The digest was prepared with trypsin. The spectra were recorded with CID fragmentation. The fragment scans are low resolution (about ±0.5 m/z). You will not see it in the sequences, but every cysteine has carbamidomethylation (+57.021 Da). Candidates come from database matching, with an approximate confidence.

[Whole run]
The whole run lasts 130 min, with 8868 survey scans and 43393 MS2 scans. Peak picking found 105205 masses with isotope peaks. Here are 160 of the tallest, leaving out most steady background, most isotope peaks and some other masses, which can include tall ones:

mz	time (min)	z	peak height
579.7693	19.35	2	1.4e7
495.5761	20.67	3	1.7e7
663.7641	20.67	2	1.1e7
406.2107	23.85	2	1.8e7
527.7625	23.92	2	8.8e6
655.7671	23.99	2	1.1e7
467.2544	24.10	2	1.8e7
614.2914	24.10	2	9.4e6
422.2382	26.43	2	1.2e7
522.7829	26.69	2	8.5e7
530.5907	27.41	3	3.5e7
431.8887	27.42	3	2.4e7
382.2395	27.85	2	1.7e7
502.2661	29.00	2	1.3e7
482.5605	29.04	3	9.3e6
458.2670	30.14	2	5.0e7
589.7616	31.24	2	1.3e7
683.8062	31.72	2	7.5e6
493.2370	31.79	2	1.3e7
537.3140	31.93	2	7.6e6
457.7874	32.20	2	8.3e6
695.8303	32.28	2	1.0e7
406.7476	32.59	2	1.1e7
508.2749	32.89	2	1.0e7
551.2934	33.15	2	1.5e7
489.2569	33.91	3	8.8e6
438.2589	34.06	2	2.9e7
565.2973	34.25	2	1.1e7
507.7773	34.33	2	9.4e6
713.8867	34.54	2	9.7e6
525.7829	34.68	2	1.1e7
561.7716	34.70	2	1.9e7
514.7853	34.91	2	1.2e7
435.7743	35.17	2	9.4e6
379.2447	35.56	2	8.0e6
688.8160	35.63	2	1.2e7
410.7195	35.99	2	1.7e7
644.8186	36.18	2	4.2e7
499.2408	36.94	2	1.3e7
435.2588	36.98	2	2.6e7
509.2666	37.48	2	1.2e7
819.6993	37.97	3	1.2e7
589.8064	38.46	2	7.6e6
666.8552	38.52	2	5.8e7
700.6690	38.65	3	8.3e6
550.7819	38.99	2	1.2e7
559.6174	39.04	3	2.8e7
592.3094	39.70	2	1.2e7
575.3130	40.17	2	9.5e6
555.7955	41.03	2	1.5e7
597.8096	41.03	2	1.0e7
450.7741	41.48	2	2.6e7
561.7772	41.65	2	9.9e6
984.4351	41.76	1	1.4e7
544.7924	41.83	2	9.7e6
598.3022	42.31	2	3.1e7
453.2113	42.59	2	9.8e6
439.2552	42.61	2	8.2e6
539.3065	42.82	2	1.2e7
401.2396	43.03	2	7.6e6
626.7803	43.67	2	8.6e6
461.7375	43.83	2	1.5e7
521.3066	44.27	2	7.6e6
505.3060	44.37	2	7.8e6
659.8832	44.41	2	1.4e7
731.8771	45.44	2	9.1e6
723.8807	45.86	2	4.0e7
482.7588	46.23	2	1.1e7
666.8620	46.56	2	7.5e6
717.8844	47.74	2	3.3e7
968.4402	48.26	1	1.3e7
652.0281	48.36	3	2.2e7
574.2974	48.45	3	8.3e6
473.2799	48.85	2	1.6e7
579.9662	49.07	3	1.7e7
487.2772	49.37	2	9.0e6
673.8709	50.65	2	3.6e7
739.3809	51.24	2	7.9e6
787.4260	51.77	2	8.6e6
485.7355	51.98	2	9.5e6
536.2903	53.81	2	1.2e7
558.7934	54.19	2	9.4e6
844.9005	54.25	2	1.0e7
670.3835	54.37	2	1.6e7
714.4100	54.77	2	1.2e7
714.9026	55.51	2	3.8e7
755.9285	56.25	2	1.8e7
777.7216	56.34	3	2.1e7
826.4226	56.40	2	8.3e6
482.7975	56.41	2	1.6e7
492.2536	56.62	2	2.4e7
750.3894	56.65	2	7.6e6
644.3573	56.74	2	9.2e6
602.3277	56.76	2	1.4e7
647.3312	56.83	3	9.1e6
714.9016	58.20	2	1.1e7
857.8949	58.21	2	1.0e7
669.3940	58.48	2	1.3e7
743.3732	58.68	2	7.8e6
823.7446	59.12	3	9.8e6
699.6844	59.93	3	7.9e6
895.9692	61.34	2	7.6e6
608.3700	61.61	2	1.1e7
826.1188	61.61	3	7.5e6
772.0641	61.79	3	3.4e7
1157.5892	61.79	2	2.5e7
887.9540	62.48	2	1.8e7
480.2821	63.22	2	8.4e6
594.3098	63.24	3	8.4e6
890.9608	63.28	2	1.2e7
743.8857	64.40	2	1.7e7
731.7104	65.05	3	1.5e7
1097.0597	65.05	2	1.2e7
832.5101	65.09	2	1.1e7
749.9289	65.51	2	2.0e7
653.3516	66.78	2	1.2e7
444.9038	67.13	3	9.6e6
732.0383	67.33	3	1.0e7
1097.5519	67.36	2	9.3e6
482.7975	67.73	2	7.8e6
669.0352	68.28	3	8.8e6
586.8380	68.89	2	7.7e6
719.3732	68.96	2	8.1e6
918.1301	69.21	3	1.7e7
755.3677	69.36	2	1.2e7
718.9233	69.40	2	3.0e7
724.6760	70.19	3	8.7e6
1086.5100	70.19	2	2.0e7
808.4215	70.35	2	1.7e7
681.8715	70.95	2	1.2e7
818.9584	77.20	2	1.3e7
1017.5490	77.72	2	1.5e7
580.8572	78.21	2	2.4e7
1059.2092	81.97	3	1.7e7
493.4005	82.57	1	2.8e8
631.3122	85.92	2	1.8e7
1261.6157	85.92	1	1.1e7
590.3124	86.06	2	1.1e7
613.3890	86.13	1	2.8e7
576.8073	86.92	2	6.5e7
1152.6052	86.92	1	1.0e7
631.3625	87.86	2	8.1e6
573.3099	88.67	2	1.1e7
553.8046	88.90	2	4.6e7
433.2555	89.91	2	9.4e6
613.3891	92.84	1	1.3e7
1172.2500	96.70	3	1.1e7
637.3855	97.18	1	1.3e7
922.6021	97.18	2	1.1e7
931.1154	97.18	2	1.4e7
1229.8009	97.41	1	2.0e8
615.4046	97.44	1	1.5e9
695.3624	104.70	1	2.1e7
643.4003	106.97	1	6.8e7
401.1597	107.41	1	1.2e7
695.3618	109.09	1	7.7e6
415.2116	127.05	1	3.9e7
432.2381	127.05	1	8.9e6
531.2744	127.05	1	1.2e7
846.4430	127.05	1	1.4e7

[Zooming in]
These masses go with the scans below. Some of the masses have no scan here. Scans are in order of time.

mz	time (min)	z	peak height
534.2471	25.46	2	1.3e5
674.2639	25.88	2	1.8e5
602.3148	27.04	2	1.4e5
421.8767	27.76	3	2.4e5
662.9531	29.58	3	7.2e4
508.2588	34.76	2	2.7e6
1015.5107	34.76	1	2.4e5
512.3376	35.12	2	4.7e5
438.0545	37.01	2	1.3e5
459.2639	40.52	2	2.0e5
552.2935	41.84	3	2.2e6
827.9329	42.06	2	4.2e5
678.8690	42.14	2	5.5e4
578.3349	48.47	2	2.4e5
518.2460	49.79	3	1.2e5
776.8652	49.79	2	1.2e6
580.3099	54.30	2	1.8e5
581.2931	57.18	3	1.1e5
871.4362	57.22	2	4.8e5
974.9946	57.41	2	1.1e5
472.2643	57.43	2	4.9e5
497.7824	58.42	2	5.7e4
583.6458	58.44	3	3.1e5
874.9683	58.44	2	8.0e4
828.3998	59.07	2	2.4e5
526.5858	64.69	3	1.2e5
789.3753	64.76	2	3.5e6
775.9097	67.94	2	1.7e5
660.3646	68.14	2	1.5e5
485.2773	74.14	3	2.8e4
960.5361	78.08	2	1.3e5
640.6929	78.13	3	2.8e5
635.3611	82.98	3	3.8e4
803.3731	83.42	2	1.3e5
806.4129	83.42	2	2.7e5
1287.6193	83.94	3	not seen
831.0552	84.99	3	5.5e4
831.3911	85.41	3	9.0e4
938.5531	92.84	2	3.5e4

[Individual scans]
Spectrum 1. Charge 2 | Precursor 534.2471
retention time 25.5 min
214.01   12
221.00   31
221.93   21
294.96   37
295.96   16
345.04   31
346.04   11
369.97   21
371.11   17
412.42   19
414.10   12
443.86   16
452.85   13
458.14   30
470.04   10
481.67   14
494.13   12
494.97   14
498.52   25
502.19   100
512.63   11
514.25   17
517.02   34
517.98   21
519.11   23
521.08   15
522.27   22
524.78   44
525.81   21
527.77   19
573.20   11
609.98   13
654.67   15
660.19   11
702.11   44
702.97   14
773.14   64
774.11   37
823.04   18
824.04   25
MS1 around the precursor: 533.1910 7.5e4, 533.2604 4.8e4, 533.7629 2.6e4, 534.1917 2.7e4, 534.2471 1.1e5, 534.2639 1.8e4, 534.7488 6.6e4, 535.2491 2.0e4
Sequences that fit: {"M(ox)M(ox)AEDIAVR": "secure"}
Ions assigned: 294.96 (b2), 345.04 (y3), 458.14 (y4), 494.97 (b4), 524.78 (precursor-H2O²⁺), 573.20 (y5), 609.98 (b5), 702.11 (y6), 702.97 (y6 13C), 773.14 (y7), 774.11 (y7 13C)

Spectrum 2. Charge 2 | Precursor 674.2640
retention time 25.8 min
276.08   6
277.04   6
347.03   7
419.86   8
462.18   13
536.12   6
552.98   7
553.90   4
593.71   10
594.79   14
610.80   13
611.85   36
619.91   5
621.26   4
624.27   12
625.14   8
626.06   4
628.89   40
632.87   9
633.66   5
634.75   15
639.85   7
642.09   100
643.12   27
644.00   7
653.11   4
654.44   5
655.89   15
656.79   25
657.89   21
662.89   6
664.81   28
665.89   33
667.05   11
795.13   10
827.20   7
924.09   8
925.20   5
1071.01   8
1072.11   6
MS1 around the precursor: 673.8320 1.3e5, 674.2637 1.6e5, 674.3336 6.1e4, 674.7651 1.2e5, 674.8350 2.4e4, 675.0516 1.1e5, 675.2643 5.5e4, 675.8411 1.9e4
Sequences that fit: {"M(ox)EM(ox)EEGFDATR": "secure"}
Ions assigned: 276.08 (y2), 347.03 (y3), 462.18 (y4), 536.12 (y9²⁺), 552.98 (b4), 664.81 (precursor-H2O²⁺), 665.89 (y6), 667.05 (y6 13C), 795.13 (y7), 924.09 (y8), 925.20 (y8 13C), 1071.01 (y9)

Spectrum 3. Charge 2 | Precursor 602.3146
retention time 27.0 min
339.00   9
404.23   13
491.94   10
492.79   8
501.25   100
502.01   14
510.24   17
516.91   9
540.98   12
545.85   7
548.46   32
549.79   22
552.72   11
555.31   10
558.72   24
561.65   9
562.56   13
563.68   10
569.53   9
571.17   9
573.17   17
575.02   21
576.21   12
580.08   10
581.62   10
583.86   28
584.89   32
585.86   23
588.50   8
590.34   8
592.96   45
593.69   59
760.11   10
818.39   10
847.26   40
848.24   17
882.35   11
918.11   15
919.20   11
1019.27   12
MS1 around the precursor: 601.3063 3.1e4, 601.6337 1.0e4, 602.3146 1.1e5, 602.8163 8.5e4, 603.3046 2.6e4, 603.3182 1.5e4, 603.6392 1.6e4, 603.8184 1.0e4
Sequences that fit: {"SPTASENLSAVK": "secure"}
Ions assigned: 339.00 (b4-H2O), 404.23 (y4), 501.25 (y10-H2O²⁺), 510.24 (y10²⁺), 558.72 (y11²⁺), 573.17 (b6), 592.96 (precursor-H2O²⁺), 760.11 (y7), 847.26 (y8), 848.24 (y8 13C), 918.11 (y9), 919.20 (y9 13C), 1019.27 (y10)

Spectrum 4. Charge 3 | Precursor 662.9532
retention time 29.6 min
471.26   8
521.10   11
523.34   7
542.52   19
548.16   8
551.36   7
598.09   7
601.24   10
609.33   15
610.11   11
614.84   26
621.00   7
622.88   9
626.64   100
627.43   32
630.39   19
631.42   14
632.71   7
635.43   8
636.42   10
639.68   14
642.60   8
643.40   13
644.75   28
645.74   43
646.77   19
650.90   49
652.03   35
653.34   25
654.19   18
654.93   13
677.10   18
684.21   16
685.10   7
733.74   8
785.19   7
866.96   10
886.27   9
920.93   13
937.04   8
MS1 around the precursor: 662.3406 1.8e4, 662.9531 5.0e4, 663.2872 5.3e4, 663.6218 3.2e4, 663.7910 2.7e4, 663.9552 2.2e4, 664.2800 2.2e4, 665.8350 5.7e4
Sequences that fit: {"LHTEDEESCTTYNM(ox)LK": "secure"}
Ions assigned: 471.26 (b8²⁺), 521.10 (y4), 551.36 (b9²⁺), 643.40 (b11-H2O²⁺), 684.21 (y5), 685.10 (y5 13C), 733.74 (b12²⁺), 886.27 (y7), 920.93 (b15²⁺)

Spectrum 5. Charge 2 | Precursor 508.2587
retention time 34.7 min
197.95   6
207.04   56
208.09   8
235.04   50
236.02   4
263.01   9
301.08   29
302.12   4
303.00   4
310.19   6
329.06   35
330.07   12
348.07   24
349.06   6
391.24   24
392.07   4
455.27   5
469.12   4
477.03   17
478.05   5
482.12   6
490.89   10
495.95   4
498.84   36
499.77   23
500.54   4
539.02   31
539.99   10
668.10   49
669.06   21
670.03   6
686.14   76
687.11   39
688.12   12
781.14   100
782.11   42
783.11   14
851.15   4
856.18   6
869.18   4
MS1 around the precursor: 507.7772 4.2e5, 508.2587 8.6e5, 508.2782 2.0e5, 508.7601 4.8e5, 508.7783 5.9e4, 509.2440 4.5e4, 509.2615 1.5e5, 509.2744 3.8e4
Sequences that fit: {"SFIEGTAYK": "secure"}
Ions assigned: 207.04 (a2), 235.04 (b2), 310.19 (y2), 348.07 (b3), 391.24 (y7²⁺), 477.03 (b4), 478.05 (b4 13C), 482.12 (y4), 498.84 (precursor-H2O²⁺), 539.02 (y5), 539.99 (y5 13C), 668.10 (y6), 669.06 (y6 13C), 781.14 (y7), 782.11 (y7 13C), 851.15 (b8-H2O), 869.18 (b8)

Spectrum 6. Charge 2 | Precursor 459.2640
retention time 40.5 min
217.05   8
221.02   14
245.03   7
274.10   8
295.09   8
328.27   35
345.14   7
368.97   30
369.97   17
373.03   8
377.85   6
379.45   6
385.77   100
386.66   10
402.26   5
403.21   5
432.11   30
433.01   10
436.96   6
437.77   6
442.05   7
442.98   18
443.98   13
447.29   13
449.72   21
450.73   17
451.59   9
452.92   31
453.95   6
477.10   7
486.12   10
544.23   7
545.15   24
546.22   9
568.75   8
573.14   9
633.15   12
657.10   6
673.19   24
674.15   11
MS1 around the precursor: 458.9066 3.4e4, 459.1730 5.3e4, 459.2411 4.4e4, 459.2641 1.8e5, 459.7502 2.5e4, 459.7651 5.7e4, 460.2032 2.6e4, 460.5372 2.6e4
Sequences that fit: {"FPQISAVR": "favoured", "PFQLVTGR": "outside chance"}
Ions assigned (first sequence): 217.05 (a2), 245.03 (b2), 274.10 (y2), 373.03 (b3), 385.77 (y7²⁺), 432.11 (y4), 433.01 (y4 13C), 486.12 (b4), 545.15 (y5), 546.22 (y5 13C), 573.14 (b5), 673.19 (y6), 674.15 (y6 13C)

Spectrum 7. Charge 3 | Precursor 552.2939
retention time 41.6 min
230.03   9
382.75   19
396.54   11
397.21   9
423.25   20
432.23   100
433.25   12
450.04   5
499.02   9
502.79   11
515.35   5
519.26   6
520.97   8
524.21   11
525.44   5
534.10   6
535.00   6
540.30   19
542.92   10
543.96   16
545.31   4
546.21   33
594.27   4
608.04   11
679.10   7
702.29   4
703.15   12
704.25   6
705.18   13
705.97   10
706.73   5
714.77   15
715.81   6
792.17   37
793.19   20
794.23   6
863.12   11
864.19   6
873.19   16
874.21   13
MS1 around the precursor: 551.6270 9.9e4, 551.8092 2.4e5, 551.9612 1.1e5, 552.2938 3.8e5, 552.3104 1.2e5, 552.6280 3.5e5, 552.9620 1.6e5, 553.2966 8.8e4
Sequences that fit: {"LLDSHLLPSASASESK": "probable"}
Ions assigned: 396.54 (b7²⁺), 432.23 (y9²⁺), 450.04 (y4), 520.97 (y5), 524.21 (b10²⁺), 545.31 (y11²⁺), 546.21 (precursor-H2O³⁺), 594.27 (b12-H2O²⁺), 608.04 (y6), 702.29 (b14-H2O²⁺), 714.77 (y14²⁺), 792.17 (b7), 793.19 (b7 13C), 863.12 (y9), 864.19 (y9 13C)

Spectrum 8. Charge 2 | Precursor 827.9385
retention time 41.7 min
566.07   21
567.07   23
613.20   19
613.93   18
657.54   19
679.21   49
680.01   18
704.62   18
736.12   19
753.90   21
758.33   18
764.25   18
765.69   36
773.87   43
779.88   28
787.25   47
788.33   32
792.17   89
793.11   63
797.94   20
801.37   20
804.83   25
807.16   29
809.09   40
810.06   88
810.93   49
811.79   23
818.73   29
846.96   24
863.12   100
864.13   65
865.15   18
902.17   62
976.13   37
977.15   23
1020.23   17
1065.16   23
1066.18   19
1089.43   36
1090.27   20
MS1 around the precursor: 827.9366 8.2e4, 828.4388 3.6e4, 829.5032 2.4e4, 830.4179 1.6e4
Sequences that fit: {"LLDSHLLPSASASESK": "probable"}
Ions assigned: 566.07 (b5), 679.21 (b6 or y7), 764.25 (a7), 792.17 (b7), 818.73 (precursor-H2O²⁺), 863.12 (y9), 864.13 (y9 13C), 976.13 (y10), 977.15 (y10 13C), 1089.43 (y11), 1090.27 (y11 13C)

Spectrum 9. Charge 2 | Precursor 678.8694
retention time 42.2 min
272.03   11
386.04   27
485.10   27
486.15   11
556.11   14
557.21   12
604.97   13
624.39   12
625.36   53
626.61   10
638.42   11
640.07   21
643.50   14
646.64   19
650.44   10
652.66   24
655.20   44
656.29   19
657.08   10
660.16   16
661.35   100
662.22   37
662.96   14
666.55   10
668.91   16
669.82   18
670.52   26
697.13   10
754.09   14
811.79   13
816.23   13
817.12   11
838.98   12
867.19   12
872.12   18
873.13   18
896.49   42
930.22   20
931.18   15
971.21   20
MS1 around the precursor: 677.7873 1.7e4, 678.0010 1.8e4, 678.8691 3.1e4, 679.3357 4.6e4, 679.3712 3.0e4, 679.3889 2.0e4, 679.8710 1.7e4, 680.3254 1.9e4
Sequences that fit: {"AEM(ox)AALVVAVNPR": "secure"}
Ions assigned: 272.03 (y2), 386.04 (y3), 485.10 (y4), 486.15 (y4 13C), 556.11 (y5), 655.20 (y6), 656.29 (y6 13C), 669.82 (precursor-H2O²⁺), 971.21 (b10)

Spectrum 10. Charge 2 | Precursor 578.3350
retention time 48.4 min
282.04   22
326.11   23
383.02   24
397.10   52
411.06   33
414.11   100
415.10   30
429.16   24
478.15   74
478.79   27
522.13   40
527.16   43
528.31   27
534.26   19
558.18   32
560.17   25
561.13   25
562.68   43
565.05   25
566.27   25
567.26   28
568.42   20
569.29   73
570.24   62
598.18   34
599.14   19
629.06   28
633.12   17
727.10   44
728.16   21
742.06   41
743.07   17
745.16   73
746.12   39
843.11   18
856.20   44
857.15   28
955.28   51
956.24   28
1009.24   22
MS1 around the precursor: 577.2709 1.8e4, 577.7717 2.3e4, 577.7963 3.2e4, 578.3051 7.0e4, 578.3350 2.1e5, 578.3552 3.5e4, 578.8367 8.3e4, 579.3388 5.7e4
Sequences that fit: {"VTVEEALPGIK": "secure"}
Ions assigned: 282.04 (b3-H2O), 411.06 (b4-H2O), 414.11 (y4), 415.10 (y4 13C), 429.16 (b4), 478.15 (y9²⁺), 527.16 (y5), 558.18 (b5), 569.29 (precursor-H2O²⁺), 598.18 (y6), 629.06 (b6), 727.10 (y7), 728.16 (y7 13C), 742.06 (b7), 743.07 (b7 13C), 856.20 (y8), 857.15 (y8 13C), 955.28 (y9), 956.24 (y9 13C), 1009.24 (b10)

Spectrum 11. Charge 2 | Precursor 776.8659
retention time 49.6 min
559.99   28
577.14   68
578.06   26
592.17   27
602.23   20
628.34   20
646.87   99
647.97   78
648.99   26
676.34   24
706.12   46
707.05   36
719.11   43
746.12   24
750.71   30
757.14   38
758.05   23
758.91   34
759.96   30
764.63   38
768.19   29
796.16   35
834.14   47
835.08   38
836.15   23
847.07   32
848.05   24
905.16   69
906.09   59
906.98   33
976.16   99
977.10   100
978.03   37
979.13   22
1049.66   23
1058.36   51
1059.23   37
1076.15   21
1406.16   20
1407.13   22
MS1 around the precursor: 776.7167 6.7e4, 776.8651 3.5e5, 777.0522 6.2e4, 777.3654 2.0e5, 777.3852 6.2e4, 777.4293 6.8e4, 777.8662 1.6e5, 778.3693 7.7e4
Sequences that fit: {"SDFQVAAQNCWVK": "secure"}
Ions assigned: 559.99 (b5-NH3), 577.14 (b5), 578.06 (b5 13C), 592.17 (y4), 602.23 (y10²⁺), 706.12 (y5), 719.11 (b7), 834.14 (y6), 847.07 (b8), 905.16 (y7), 976.16 (y8), 1406.16 (b12)

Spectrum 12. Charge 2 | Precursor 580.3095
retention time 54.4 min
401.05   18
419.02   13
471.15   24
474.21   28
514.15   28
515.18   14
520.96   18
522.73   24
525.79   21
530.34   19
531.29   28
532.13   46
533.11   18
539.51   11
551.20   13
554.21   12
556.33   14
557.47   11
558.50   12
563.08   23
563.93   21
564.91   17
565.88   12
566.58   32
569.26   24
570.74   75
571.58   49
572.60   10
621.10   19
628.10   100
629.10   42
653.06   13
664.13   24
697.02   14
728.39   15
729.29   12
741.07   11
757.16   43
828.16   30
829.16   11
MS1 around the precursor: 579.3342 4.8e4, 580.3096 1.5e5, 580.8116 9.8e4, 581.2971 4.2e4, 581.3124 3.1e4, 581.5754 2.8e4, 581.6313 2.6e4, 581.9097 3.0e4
Sequences that fit: {"FAISLPDGPSR": "favoured"}
Ions assigned: 401.05 (b4-H2O), 419.02 (b4), 471.15 (y9²⁺), 514.15 (b5-H2O or y5-NH3), 532.13 (b5), 533.11 (b5 13C), 628.10 (y6), 741.07 (y7), 828.16 (y8), 829.16 (y8 13C)

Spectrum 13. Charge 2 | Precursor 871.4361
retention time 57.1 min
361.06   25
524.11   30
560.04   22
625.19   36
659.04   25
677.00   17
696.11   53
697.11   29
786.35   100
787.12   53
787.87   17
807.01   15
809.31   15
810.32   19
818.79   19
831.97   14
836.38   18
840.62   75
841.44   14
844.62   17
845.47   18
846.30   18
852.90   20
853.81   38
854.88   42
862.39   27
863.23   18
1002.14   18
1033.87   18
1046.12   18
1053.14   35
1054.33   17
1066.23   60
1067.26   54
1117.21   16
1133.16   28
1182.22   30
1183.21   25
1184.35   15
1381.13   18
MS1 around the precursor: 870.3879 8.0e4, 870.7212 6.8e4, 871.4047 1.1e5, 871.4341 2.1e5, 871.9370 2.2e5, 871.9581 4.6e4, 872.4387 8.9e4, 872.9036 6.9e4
Sequences that fit: {"AVFNQEEDIATYTIK": "secure"}
Ions assigned: 361.06 (y3), 524.11 (y4), 560.04 (b5), 625.19 (y5), 696.11 (y6), 697.11 (y6 13C), 786.35 (y13²⁺), 809.31 (y7), 862.39 (precursor-H2O²⁺), 1046.12 (b9), 1053.14 (y9), 1054.33 (y9 13C), 1117.21 (b10), 1182.22 (y10), 1183.21 (y10 13C)

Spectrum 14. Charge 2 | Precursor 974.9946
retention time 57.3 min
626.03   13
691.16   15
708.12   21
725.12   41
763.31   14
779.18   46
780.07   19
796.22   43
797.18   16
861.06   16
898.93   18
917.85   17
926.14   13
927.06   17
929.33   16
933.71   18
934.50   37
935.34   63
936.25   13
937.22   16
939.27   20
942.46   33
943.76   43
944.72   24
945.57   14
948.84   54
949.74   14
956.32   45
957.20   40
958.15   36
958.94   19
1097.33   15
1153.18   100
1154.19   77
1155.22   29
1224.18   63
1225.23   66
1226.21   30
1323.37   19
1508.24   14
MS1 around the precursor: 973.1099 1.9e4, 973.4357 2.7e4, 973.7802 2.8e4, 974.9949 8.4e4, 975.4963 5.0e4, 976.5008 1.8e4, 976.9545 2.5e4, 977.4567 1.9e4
Sequences that fit: {"NINVNAVAPGFIASDM(ox)TAK": "probable"}
Ions assigned: 626.03 (b6), 708.12 (b7-NH3), 725.12 (b7), 779.18 (b8-NH3), 780.07 (b8-NH3 13C), 796.22 (b8), 797.18 (b8 13C), 917.85 (y18²⁺), 1097.33 (b11), 1153.18 (y11), 1154.19 (y11 13C), 1224.18 (y12), 1323.37 (y13)

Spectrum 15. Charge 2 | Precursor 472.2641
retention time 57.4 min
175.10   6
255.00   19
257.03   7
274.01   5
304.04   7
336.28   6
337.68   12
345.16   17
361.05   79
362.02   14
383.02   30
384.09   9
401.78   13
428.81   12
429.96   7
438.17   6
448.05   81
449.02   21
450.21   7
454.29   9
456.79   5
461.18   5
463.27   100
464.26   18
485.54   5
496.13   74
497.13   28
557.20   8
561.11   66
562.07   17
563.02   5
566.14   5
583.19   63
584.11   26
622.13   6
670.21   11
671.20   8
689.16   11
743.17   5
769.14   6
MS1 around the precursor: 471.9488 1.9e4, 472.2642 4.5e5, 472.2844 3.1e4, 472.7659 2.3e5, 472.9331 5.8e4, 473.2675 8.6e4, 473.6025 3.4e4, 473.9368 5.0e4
Sequences that fit: {"GPEVLSSVR": "uncertain", "TAPLLSGER": "outside chance"}
Ions assigned (first sequence): 175.10 (y1), 257.03 (y2-NH3), 274.01 (y2), 361.05 (y3), 362.02 (y3 13C), 383.02 (b4), 384.09 (b4 13C), 448.05 (y4), 449.02 (y4 13C), 463.27 (precursor-H2O²⁺), 496.13 (b5), 497.13 (b5 13C), 561.11 (y5), 562.07 (y5 13C), 566.14 (b6-NH3), 583.19 (b6), 584.11 (b6 13C), 670.21 (b7), 769.14 (b8)

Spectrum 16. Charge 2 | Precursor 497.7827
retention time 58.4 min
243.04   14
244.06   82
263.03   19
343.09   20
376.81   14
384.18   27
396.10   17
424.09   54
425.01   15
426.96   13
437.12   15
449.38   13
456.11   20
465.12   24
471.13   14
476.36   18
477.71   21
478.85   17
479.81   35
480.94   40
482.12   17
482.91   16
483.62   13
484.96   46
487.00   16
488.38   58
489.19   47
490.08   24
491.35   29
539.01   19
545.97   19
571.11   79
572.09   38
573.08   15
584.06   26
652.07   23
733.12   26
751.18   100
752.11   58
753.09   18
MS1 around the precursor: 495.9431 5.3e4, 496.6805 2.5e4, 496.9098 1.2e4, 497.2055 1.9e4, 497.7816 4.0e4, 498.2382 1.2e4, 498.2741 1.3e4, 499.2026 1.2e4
Sequences that fit: {"(pyro)-QQALDLVPK": "probable"}
Ions assigned: 244.06 (y2), 343.09 (y3), 424.09 (b4), 425.01 (b4 13C), 456.11 (y4), 488.38 (precursor-H2O²⁺), 539.01 (b5), 571.11 (y5), 572.09 (y5 13C), 652.07 (b6), 733.12 (b7-H2O), 751.18 (b7), 752.11 (b7 13C)

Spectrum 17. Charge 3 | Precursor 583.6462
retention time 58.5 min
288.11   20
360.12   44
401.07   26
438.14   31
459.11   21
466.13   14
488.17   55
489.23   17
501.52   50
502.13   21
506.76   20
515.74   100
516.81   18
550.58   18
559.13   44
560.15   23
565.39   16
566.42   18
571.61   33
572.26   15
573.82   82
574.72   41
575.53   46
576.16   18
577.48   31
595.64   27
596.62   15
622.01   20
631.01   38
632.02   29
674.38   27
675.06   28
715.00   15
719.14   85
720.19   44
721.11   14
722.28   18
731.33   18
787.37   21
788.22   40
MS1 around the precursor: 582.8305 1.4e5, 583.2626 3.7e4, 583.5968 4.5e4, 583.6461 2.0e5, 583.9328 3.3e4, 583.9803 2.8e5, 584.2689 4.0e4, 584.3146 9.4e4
Sequences that fit: {"SKIESELSGVCASILR": "secure"}
Ions assigned: 288.11 (y2), 360.12 (y6²⁺), 401.07 (y3), 438.14 (y8²⁺ or b8²⁺), 466.13 (b9²⁺), 488.17 (y4), 489.23 (y4 13C), 506.76 (b10-H2O²⁺), 515.74 (b10²⁺), 559.13 (y5), 577.48 (precursor-H2O³⁺), 595.64 (b11²⁺), 631.01 (b12²⁺), 675.06 (b13²⁺), 719.14 (y6), 720.19 (y6 13C), 722.28 (b14-H2O²⁺), 731.33 (b14²⁺), 787.37 (b7), 788.22 (b15²⁺)

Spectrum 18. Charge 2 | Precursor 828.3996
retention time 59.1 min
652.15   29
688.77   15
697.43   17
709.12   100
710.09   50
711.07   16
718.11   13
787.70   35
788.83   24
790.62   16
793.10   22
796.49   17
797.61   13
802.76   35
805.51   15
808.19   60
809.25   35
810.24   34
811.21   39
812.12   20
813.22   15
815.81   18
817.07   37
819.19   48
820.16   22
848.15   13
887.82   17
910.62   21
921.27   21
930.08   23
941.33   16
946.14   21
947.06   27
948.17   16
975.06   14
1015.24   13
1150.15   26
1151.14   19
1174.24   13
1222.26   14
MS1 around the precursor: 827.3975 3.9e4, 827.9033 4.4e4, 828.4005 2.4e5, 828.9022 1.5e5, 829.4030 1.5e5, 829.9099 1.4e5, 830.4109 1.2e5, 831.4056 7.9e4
Sequences that fit: {"FDATANDIVGGSFDVK": "probable"}
Ions assigned: 652.15 (y6), 697.43 (y14²⁺), 709.12 (y7), 710.09 (y7 13C), 718.11 (b7-NH3), 808.19 (y8), 809.25 (y8 13C), 819.19 (precursor-H2O²⁺), 848.15 (b8), 921.27 (y9)

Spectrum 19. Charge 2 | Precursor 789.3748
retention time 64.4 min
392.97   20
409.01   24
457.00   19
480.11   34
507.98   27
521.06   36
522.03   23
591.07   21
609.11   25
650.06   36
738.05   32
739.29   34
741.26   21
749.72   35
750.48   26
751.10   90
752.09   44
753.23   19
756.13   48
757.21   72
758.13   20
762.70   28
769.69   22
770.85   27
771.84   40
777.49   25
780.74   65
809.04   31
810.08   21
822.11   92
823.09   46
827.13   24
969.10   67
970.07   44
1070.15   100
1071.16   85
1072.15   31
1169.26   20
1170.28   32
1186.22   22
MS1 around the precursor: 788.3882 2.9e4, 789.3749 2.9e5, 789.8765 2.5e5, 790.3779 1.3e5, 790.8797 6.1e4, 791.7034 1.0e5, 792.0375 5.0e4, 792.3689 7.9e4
Sequences that fit: {"GFGFVTFATEQAM(ox)R": "secure"}
Ions assigned: 392.97 (y3), 409.01 (b4), 507.98 (b5), 521.06 (y4), 591.07 (b6-H2O), 609.11 (b6), 650.06 (y5), 751.10 (y6), 752.09 (y6 13C), 756.13 (b7), 822.11 (y7), 823.09 (y7 13C), 827.13 (b8), 969.10 (y8), 970.07 (y8 13C), 1070.15 (y9), 1071.16 (y9 13C), 1169.26 (y10)

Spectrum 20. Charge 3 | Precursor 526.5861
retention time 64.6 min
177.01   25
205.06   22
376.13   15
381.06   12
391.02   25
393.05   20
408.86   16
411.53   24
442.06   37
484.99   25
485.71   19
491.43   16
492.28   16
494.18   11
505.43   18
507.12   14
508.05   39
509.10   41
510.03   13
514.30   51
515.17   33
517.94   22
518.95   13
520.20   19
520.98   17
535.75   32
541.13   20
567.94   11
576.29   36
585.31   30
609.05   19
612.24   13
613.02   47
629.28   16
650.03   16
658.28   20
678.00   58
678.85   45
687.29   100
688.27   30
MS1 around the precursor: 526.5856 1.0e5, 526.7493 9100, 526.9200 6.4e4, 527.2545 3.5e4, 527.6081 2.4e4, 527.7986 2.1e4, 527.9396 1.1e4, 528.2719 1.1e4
Same neutral mass as scan 19, in a different charge state and at about the same time. Recurring here: that scan's b4, b5, b6, y3 and y5.
Sequences that fit: {"GFGFVTFATEQAM(ox)R": "probable", "GFGFVTFGDEKSMR": "outside chance"}
Ions assigned (first sequence): 177.01 (a2), 205.06 (b2 or b4²⁺), 376.13 (y6²⁺ or y3-NH3), 391.02 (b4-H2O), 393.05 (y3), 408.86 (b4), 411.53 (y7²⁺), 484.99 (y8²⁺), 508.05 (b5), 535.75 (y9²⁺), 585.31 (y10²⁺), 609.05 (b6), 650.03 (y5), 687.29 (y12²⁺)

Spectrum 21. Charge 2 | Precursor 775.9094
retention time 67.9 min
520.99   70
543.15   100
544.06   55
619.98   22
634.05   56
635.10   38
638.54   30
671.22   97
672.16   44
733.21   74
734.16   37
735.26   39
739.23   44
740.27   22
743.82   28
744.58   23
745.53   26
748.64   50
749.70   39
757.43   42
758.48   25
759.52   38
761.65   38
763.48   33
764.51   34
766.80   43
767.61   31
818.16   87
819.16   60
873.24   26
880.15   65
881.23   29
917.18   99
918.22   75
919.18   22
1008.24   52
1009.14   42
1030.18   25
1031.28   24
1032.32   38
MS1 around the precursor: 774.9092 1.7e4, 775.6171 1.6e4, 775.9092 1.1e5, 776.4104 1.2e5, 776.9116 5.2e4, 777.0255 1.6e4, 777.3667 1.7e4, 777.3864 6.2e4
Sequences that fit: {"IDEYIVFQPLDAK": "probable"}
Ions assigned: 520.99 (b4), 543.15 (y5), 634.05 (b5), 671.22 (y6), 672.16 (y6 13C), 733.21 (b6), 734.16 (b6 13C), 766.80 (precursor-H2O²⁺), 818.16 (y7), 880.15 (b7), 881.23 (b7 13C), 917.18 (y8), 1008.24 (b8), 1009.14 (b8 13C), 1030.18 (y9)

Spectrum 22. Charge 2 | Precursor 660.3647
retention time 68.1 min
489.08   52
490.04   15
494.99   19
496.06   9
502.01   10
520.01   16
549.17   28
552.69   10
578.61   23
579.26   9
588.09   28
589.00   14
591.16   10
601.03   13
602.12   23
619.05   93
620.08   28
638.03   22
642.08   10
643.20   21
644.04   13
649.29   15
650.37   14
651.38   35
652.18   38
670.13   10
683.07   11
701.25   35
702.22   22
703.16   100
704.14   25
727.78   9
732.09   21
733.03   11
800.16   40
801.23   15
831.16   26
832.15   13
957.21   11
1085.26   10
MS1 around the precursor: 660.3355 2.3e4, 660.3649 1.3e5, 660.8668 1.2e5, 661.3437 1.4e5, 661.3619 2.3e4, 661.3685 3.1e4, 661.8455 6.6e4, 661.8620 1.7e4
Sequences that fit: {"YAIDVGLVNVEK": "favoured", "YAIDGVLVNVEK": "outside chance"}
Ions assigned (first sequence): 489.08 (y4), 490.04 (y4 13C), 578.61 (y11²⁺), 588.09 (y5), 589.00 (y5 13C), 601.03 (b6-H2O), 619.05 (b6), 620.08 (b6 13C), 651.38 (precursor-H2O²⁺), 652.18 (precursor-NH3²⁺), 701.25 (y6), 732.09 (b7), 733.03 (b7 13C), 831.16 (b8), 832.15 (b8 13C), 1085.26 (y10)

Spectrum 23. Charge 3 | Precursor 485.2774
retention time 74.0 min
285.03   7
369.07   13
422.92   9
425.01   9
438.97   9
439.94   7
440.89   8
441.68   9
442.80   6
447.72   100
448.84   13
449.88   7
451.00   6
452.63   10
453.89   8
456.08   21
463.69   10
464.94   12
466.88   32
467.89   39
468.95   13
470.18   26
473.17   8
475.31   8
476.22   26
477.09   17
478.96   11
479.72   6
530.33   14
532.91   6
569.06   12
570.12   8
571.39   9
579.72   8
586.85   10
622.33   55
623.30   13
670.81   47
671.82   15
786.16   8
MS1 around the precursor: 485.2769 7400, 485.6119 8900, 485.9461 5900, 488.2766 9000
Sequences that fit: {"LPAIVEYVLSGHR": "secure"}
Ions assigned: 285.03 (y5²⁺), 369.07 (y3), 447.72 (y12³⁺), 456.08 (y4), 476.22 (b5-H2O), 530.33 (y9²⁺), 569.06 (y5), 586.85 (y10²⁺), 622.33 (y11²⁺), 670.81 (y12²⁺), 786.16 (b7)

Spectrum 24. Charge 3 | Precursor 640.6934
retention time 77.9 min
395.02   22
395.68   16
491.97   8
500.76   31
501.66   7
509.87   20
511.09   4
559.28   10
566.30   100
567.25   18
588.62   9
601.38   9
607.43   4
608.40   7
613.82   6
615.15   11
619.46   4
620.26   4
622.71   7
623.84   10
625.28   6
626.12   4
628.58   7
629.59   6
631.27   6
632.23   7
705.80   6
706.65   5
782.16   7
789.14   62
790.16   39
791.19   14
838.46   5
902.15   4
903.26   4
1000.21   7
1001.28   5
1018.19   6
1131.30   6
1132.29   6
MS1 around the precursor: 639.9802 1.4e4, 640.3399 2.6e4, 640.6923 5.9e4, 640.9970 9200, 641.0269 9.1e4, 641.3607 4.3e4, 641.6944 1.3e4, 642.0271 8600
Sequences that fit: {"YAVVSAIAATAIPSLVM(ox)AR": "uncertain"}
Ions assigned: 395.02 (y7²⁺), 491.97 (y4), 500.76 (b11-H2O²⁺), 509.87 (b11²⁺), 566.30 (b12²⁺), 615.15 (b13²⁺), 705.80 (b15-H2O²⁺), 789.14 (y7), 790.16 (y7 13C), 902.15 (y8), 1018.19 (b11), 1131.30 (b12), 1132.29 (b12 13C)

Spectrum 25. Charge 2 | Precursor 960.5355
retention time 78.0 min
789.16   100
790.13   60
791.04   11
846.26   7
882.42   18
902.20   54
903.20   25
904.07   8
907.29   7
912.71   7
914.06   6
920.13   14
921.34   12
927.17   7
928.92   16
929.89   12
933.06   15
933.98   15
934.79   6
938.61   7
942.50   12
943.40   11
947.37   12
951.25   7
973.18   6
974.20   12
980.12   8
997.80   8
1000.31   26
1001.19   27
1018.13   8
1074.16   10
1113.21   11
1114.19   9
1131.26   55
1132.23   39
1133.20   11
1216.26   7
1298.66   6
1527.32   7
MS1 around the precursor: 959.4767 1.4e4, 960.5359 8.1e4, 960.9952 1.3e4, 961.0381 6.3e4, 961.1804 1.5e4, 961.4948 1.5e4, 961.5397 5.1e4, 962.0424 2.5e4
Sequences that fit: {"YAVVSAIAATAIPSLVM(ox)AR": "probable"}
Ions assigned: 789.16 (y7), 790.13 (y7 13C), 846.26 (b9), 902.20 (y8), 903.20 (y8 13C), 947.37 (b10), 951.25 (precursor-H2O²⁺), 973.18 (y9), 1000.31 (b11-H2O), 1018.13 (b11), 1074.16 (y10), 1131.26 (b12), 1132.23 (b12 13C), 1216.26 (y12)

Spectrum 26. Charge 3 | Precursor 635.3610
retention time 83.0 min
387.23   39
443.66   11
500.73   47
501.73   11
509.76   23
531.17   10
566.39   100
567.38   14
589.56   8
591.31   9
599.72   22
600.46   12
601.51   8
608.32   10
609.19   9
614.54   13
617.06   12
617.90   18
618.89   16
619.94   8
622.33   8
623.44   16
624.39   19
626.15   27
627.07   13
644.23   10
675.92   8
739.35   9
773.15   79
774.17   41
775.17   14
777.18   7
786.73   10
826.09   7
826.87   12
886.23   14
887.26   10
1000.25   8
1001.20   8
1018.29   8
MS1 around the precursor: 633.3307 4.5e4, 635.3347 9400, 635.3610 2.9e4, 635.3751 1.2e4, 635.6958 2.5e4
Against scan 25, the neutral mass is about 16.00 Da lighter. Shared peaks include that scan's b11. Shifted by that mass: that scan's y7 to 773.15, y8 to 886.23.
Sequences that fit: {"YAVVSAIAATAIPSLVMAR": "probable"}
Ions assigned: 387.23 (y7²⁺), 443.66 (y8²⁺), 500.73 (b11-H2O²⁺), 509.76 (b11²⁺), 566.39 (b12²⁺), 600.46 (y12²⁺), 614.54 (b13²⁺), 773.15 (y7), 774.17 (y7 13C), 886.23 (y8), 887.26 (y8 13C), 1000.25 (b11-H2O), 1018.29 (b11)

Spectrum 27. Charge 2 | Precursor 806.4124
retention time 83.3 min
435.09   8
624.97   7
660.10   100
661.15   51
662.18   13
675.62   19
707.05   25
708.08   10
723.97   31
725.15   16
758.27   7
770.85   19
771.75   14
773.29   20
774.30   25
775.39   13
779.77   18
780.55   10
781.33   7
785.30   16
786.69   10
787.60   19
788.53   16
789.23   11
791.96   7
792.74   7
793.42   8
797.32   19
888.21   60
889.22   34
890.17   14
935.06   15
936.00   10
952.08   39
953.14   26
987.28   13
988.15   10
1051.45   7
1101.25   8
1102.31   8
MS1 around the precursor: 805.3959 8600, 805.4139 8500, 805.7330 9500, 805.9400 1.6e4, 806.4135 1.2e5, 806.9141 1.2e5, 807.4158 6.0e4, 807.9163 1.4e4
Sequences that fit: {"FDFTNVDLPQFLR": "secure"}
Ions assigned: 435.09 (y3), 624.97 (b5), 660.10 (y5), 661.15 (y5 13C), 707.05 (b6-NH3), 708.08 (b6-NH3 13C), 723.97 (b6), 725.15 (b6 13C), 773.29 (y6), 797.32 (precursor-H2O²⁺), 888.21 (y7), 889.22 (y7 13C), 935.06 (b8-NH3), 936.00 (b8-NH3 13C), 952.08 (b8), 953.14 (b8 13C), 987.28 (y8), 988.15 (y8 13C), 1101.25 (y9)

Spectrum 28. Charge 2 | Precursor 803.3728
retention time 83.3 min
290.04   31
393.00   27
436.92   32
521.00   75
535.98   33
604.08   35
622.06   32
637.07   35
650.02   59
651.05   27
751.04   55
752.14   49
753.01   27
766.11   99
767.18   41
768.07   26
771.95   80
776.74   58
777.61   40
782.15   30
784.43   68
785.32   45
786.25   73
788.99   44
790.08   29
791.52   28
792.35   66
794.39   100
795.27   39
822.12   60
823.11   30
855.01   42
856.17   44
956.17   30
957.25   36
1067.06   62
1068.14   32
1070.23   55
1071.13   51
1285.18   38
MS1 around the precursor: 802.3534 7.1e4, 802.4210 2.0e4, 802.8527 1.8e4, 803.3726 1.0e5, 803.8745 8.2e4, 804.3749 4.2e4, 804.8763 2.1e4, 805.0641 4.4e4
Relative to scan 20, this peptide measures about 27.99 Da heavier. The peaks in common include scan 20's y3 and y5. Shifted by that mass: scan 20's b4 to 436.92, b5 to 535.98, b6 to 637.07.
Sequences that fit: {"(fo)-GFGFVTFATEQAM(ox)R": "probable"}
Ions assigned: 393.00 (y3), 436.92 (b4), 521.00 (y4), 535.98 (b5), 637.07 (b6), 650.02 (y5), 651.05 (y5 13C), 751.04 (y6), 766.11 (b7-H2O), 767.18 (b7-H2O 13C), 794.39 (precursor-H2O²⁺), 822.12 (y7), 823.11 (y7 13C), 956.17 (b9), 1070.23 (y9)

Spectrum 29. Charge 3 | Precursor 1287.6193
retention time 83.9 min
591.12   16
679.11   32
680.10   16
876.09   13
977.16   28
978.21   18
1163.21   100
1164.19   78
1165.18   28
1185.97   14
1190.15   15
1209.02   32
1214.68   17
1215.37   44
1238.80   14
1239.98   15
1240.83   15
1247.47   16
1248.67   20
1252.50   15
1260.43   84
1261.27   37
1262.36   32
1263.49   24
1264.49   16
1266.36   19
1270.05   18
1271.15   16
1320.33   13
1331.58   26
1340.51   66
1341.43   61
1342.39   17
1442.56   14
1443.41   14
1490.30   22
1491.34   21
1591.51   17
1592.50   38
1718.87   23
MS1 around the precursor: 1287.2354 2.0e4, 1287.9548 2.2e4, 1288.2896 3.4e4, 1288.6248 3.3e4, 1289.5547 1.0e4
Sequences that fit: {"VTPQPGVPSEEAGAAVAAESSTGTW(ox)TTVWTDGLTSLDR": "outside chance"}
Ions assigned: 591.12 (y5), 679.11 (b7), 680.10 (b7 13C), 876.09 (y8), 977.16 (y9), 978.21 (y9 13C), 1163.21 (y10), 1164.19 (y10 13C), 1185.97 (y22²⁺), 1320.33 (b14), 1340.51 (b28-H2O²⁺), 1442.56 (b29²⁺), 1490.30 (b16 or y29-H2O²⁺), 1591.51 (y31²⁺)

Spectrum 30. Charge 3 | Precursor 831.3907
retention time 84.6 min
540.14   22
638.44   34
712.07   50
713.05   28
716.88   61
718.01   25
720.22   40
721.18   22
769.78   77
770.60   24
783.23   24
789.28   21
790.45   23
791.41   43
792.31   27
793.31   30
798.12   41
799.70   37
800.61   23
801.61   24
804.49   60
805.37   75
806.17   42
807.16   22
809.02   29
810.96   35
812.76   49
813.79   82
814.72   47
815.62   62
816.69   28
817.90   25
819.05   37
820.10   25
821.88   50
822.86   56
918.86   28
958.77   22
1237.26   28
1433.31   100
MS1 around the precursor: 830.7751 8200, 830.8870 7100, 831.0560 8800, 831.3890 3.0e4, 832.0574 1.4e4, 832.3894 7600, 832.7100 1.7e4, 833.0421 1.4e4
Sequences that fit: {"LPPDTPYSEFEYVLQGM(ox)GFER isolated at M+1": "uncertain"}
Ions assigned: 712.07 (y6), 713.05 (y6 13C), 720.22 (b12²⁺), 769.78 (b13²⁺), 810.96 (y13²⁺), 918.86 (b16²⁺)

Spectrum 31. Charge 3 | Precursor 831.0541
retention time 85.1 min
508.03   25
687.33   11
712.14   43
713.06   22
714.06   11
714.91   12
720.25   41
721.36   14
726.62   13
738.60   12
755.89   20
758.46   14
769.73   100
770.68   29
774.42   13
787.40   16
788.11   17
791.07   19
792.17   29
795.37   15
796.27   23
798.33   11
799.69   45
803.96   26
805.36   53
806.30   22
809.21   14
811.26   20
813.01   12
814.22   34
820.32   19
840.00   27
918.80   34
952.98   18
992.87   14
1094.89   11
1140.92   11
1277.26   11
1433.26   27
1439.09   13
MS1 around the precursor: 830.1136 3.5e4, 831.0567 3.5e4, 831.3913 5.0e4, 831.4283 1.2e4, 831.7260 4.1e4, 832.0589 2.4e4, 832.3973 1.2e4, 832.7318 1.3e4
Sequences that fit: {"LPPDTPYSEFEYVLQGM(ox)GFER": "probable"}
Ions assigned: 508.03 (y4), 712.14 (y6), 713.06 (y6 13C), 720.25 (b12²⁺), 769.73 (b13²⁺), 811.26 (y13²⁺), 840.00 (y7), 918.80 (b16²⁺), 952.98 (y8), 1094.89 (b19²⁺), 1140.92 (y19²⁺)

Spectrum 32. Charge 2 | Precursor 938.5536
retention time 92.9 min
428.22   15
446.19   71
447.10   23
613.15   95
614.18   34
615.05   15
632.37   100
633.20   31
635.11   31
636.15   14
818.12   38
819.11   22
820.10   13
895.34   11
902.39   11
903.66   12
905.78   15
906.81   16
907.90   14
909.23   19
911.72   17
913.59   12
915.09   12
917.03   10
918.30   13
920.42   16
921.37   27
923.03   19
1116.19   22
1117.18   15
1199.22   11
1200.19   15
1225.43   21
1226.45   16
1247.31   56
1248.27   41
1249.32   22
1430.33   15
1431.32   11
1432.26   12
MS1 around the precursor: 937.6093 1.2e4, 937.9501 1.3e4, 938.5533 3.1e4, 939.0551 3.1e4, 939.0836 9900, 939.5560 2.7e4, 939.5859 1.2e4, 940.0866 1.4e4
Sequences that fit: no reliable match

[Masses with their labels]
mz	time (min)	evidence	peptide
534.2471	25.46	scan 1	M(ox)M(ox)AEDIAVR
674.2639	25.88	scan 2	M(ox)EM(ox)EEGFDATR
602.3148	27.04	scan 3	SPTASENLSAVK
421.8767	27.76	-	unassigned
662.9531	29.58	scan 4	LHTEDEESCTTYNM(ox)LK
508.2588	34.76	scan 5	SFIEGTAYK
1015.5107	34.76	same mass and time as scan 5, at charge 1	SFIEGTAYK
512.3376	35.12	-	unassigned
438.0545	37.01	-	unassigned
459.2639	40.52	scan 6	FPQISAVR (uncertain)
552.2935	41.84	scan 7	LLDSHLLPSASASESK
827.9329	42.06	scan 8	LLDSHLLPSASASESK
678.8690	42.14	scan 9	AEM(ox)AALVVAVNPR
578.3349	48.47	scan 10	VTVEEALPGIK
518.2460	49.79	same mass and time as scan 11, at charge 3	SDFQVAAQNCWVK
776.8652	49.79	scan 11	SDFQVAAQNCWVK
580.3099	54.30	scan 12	FAISLPDGPSR (uncertain)
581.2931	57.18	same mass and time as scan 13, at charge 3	AVFNQEEDIATYTIK
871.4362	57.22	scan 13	AVFNQEEDIATYTIK
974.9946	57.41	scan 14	NINVNAVAPGFIASDM(ox)TAK
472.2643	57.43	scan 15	GPEVLSSVR (uncertain)
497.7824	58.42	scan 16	(pyro)-QQALDLVPK
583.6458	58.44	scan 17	SKIESELSGVCASILR
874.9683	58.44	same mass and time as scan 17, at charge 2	SKIESELSGVCASILR
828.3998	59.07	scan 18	FDATANDIVGGSFDVK
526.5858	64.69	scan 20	GFGFVTFATEQAM(ox)R
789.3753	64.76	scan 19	GFGFVTFATEQAM(ox)R
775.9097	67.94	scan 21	IDEYIVFQPLDAK
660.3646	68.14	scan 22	YAIDVGLVNVEK (uncertain)
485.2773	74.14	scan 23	LPAIVEYVLSGHR
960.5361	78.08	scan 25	YAVVSAIAATAIPSLVM(ox)AR
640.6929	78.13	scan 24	YAVVSAIAATAIPSLVM(ox)AR (uncertain)
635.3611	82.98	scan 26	YAVVSAIAATAIPSLVMAR
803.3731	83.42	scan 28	(fo)-GFGFVTFATEQAM(ox)R
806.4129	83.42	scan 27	FDFTNVDLPQFLR
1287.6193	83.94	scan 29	VTPQPGVPSEEAGAAVAAESSTGTW(ox)TTVWTDGLTSLDR (only a guess)
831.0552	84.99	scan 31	LPPDTPYSEFEYVLQGM(ox)GFER
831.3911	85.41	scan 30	LPPDTPYSEFEYVLQGM(ox)GFER isolated at M+1 (only a guess)
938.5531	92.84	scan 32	unassigned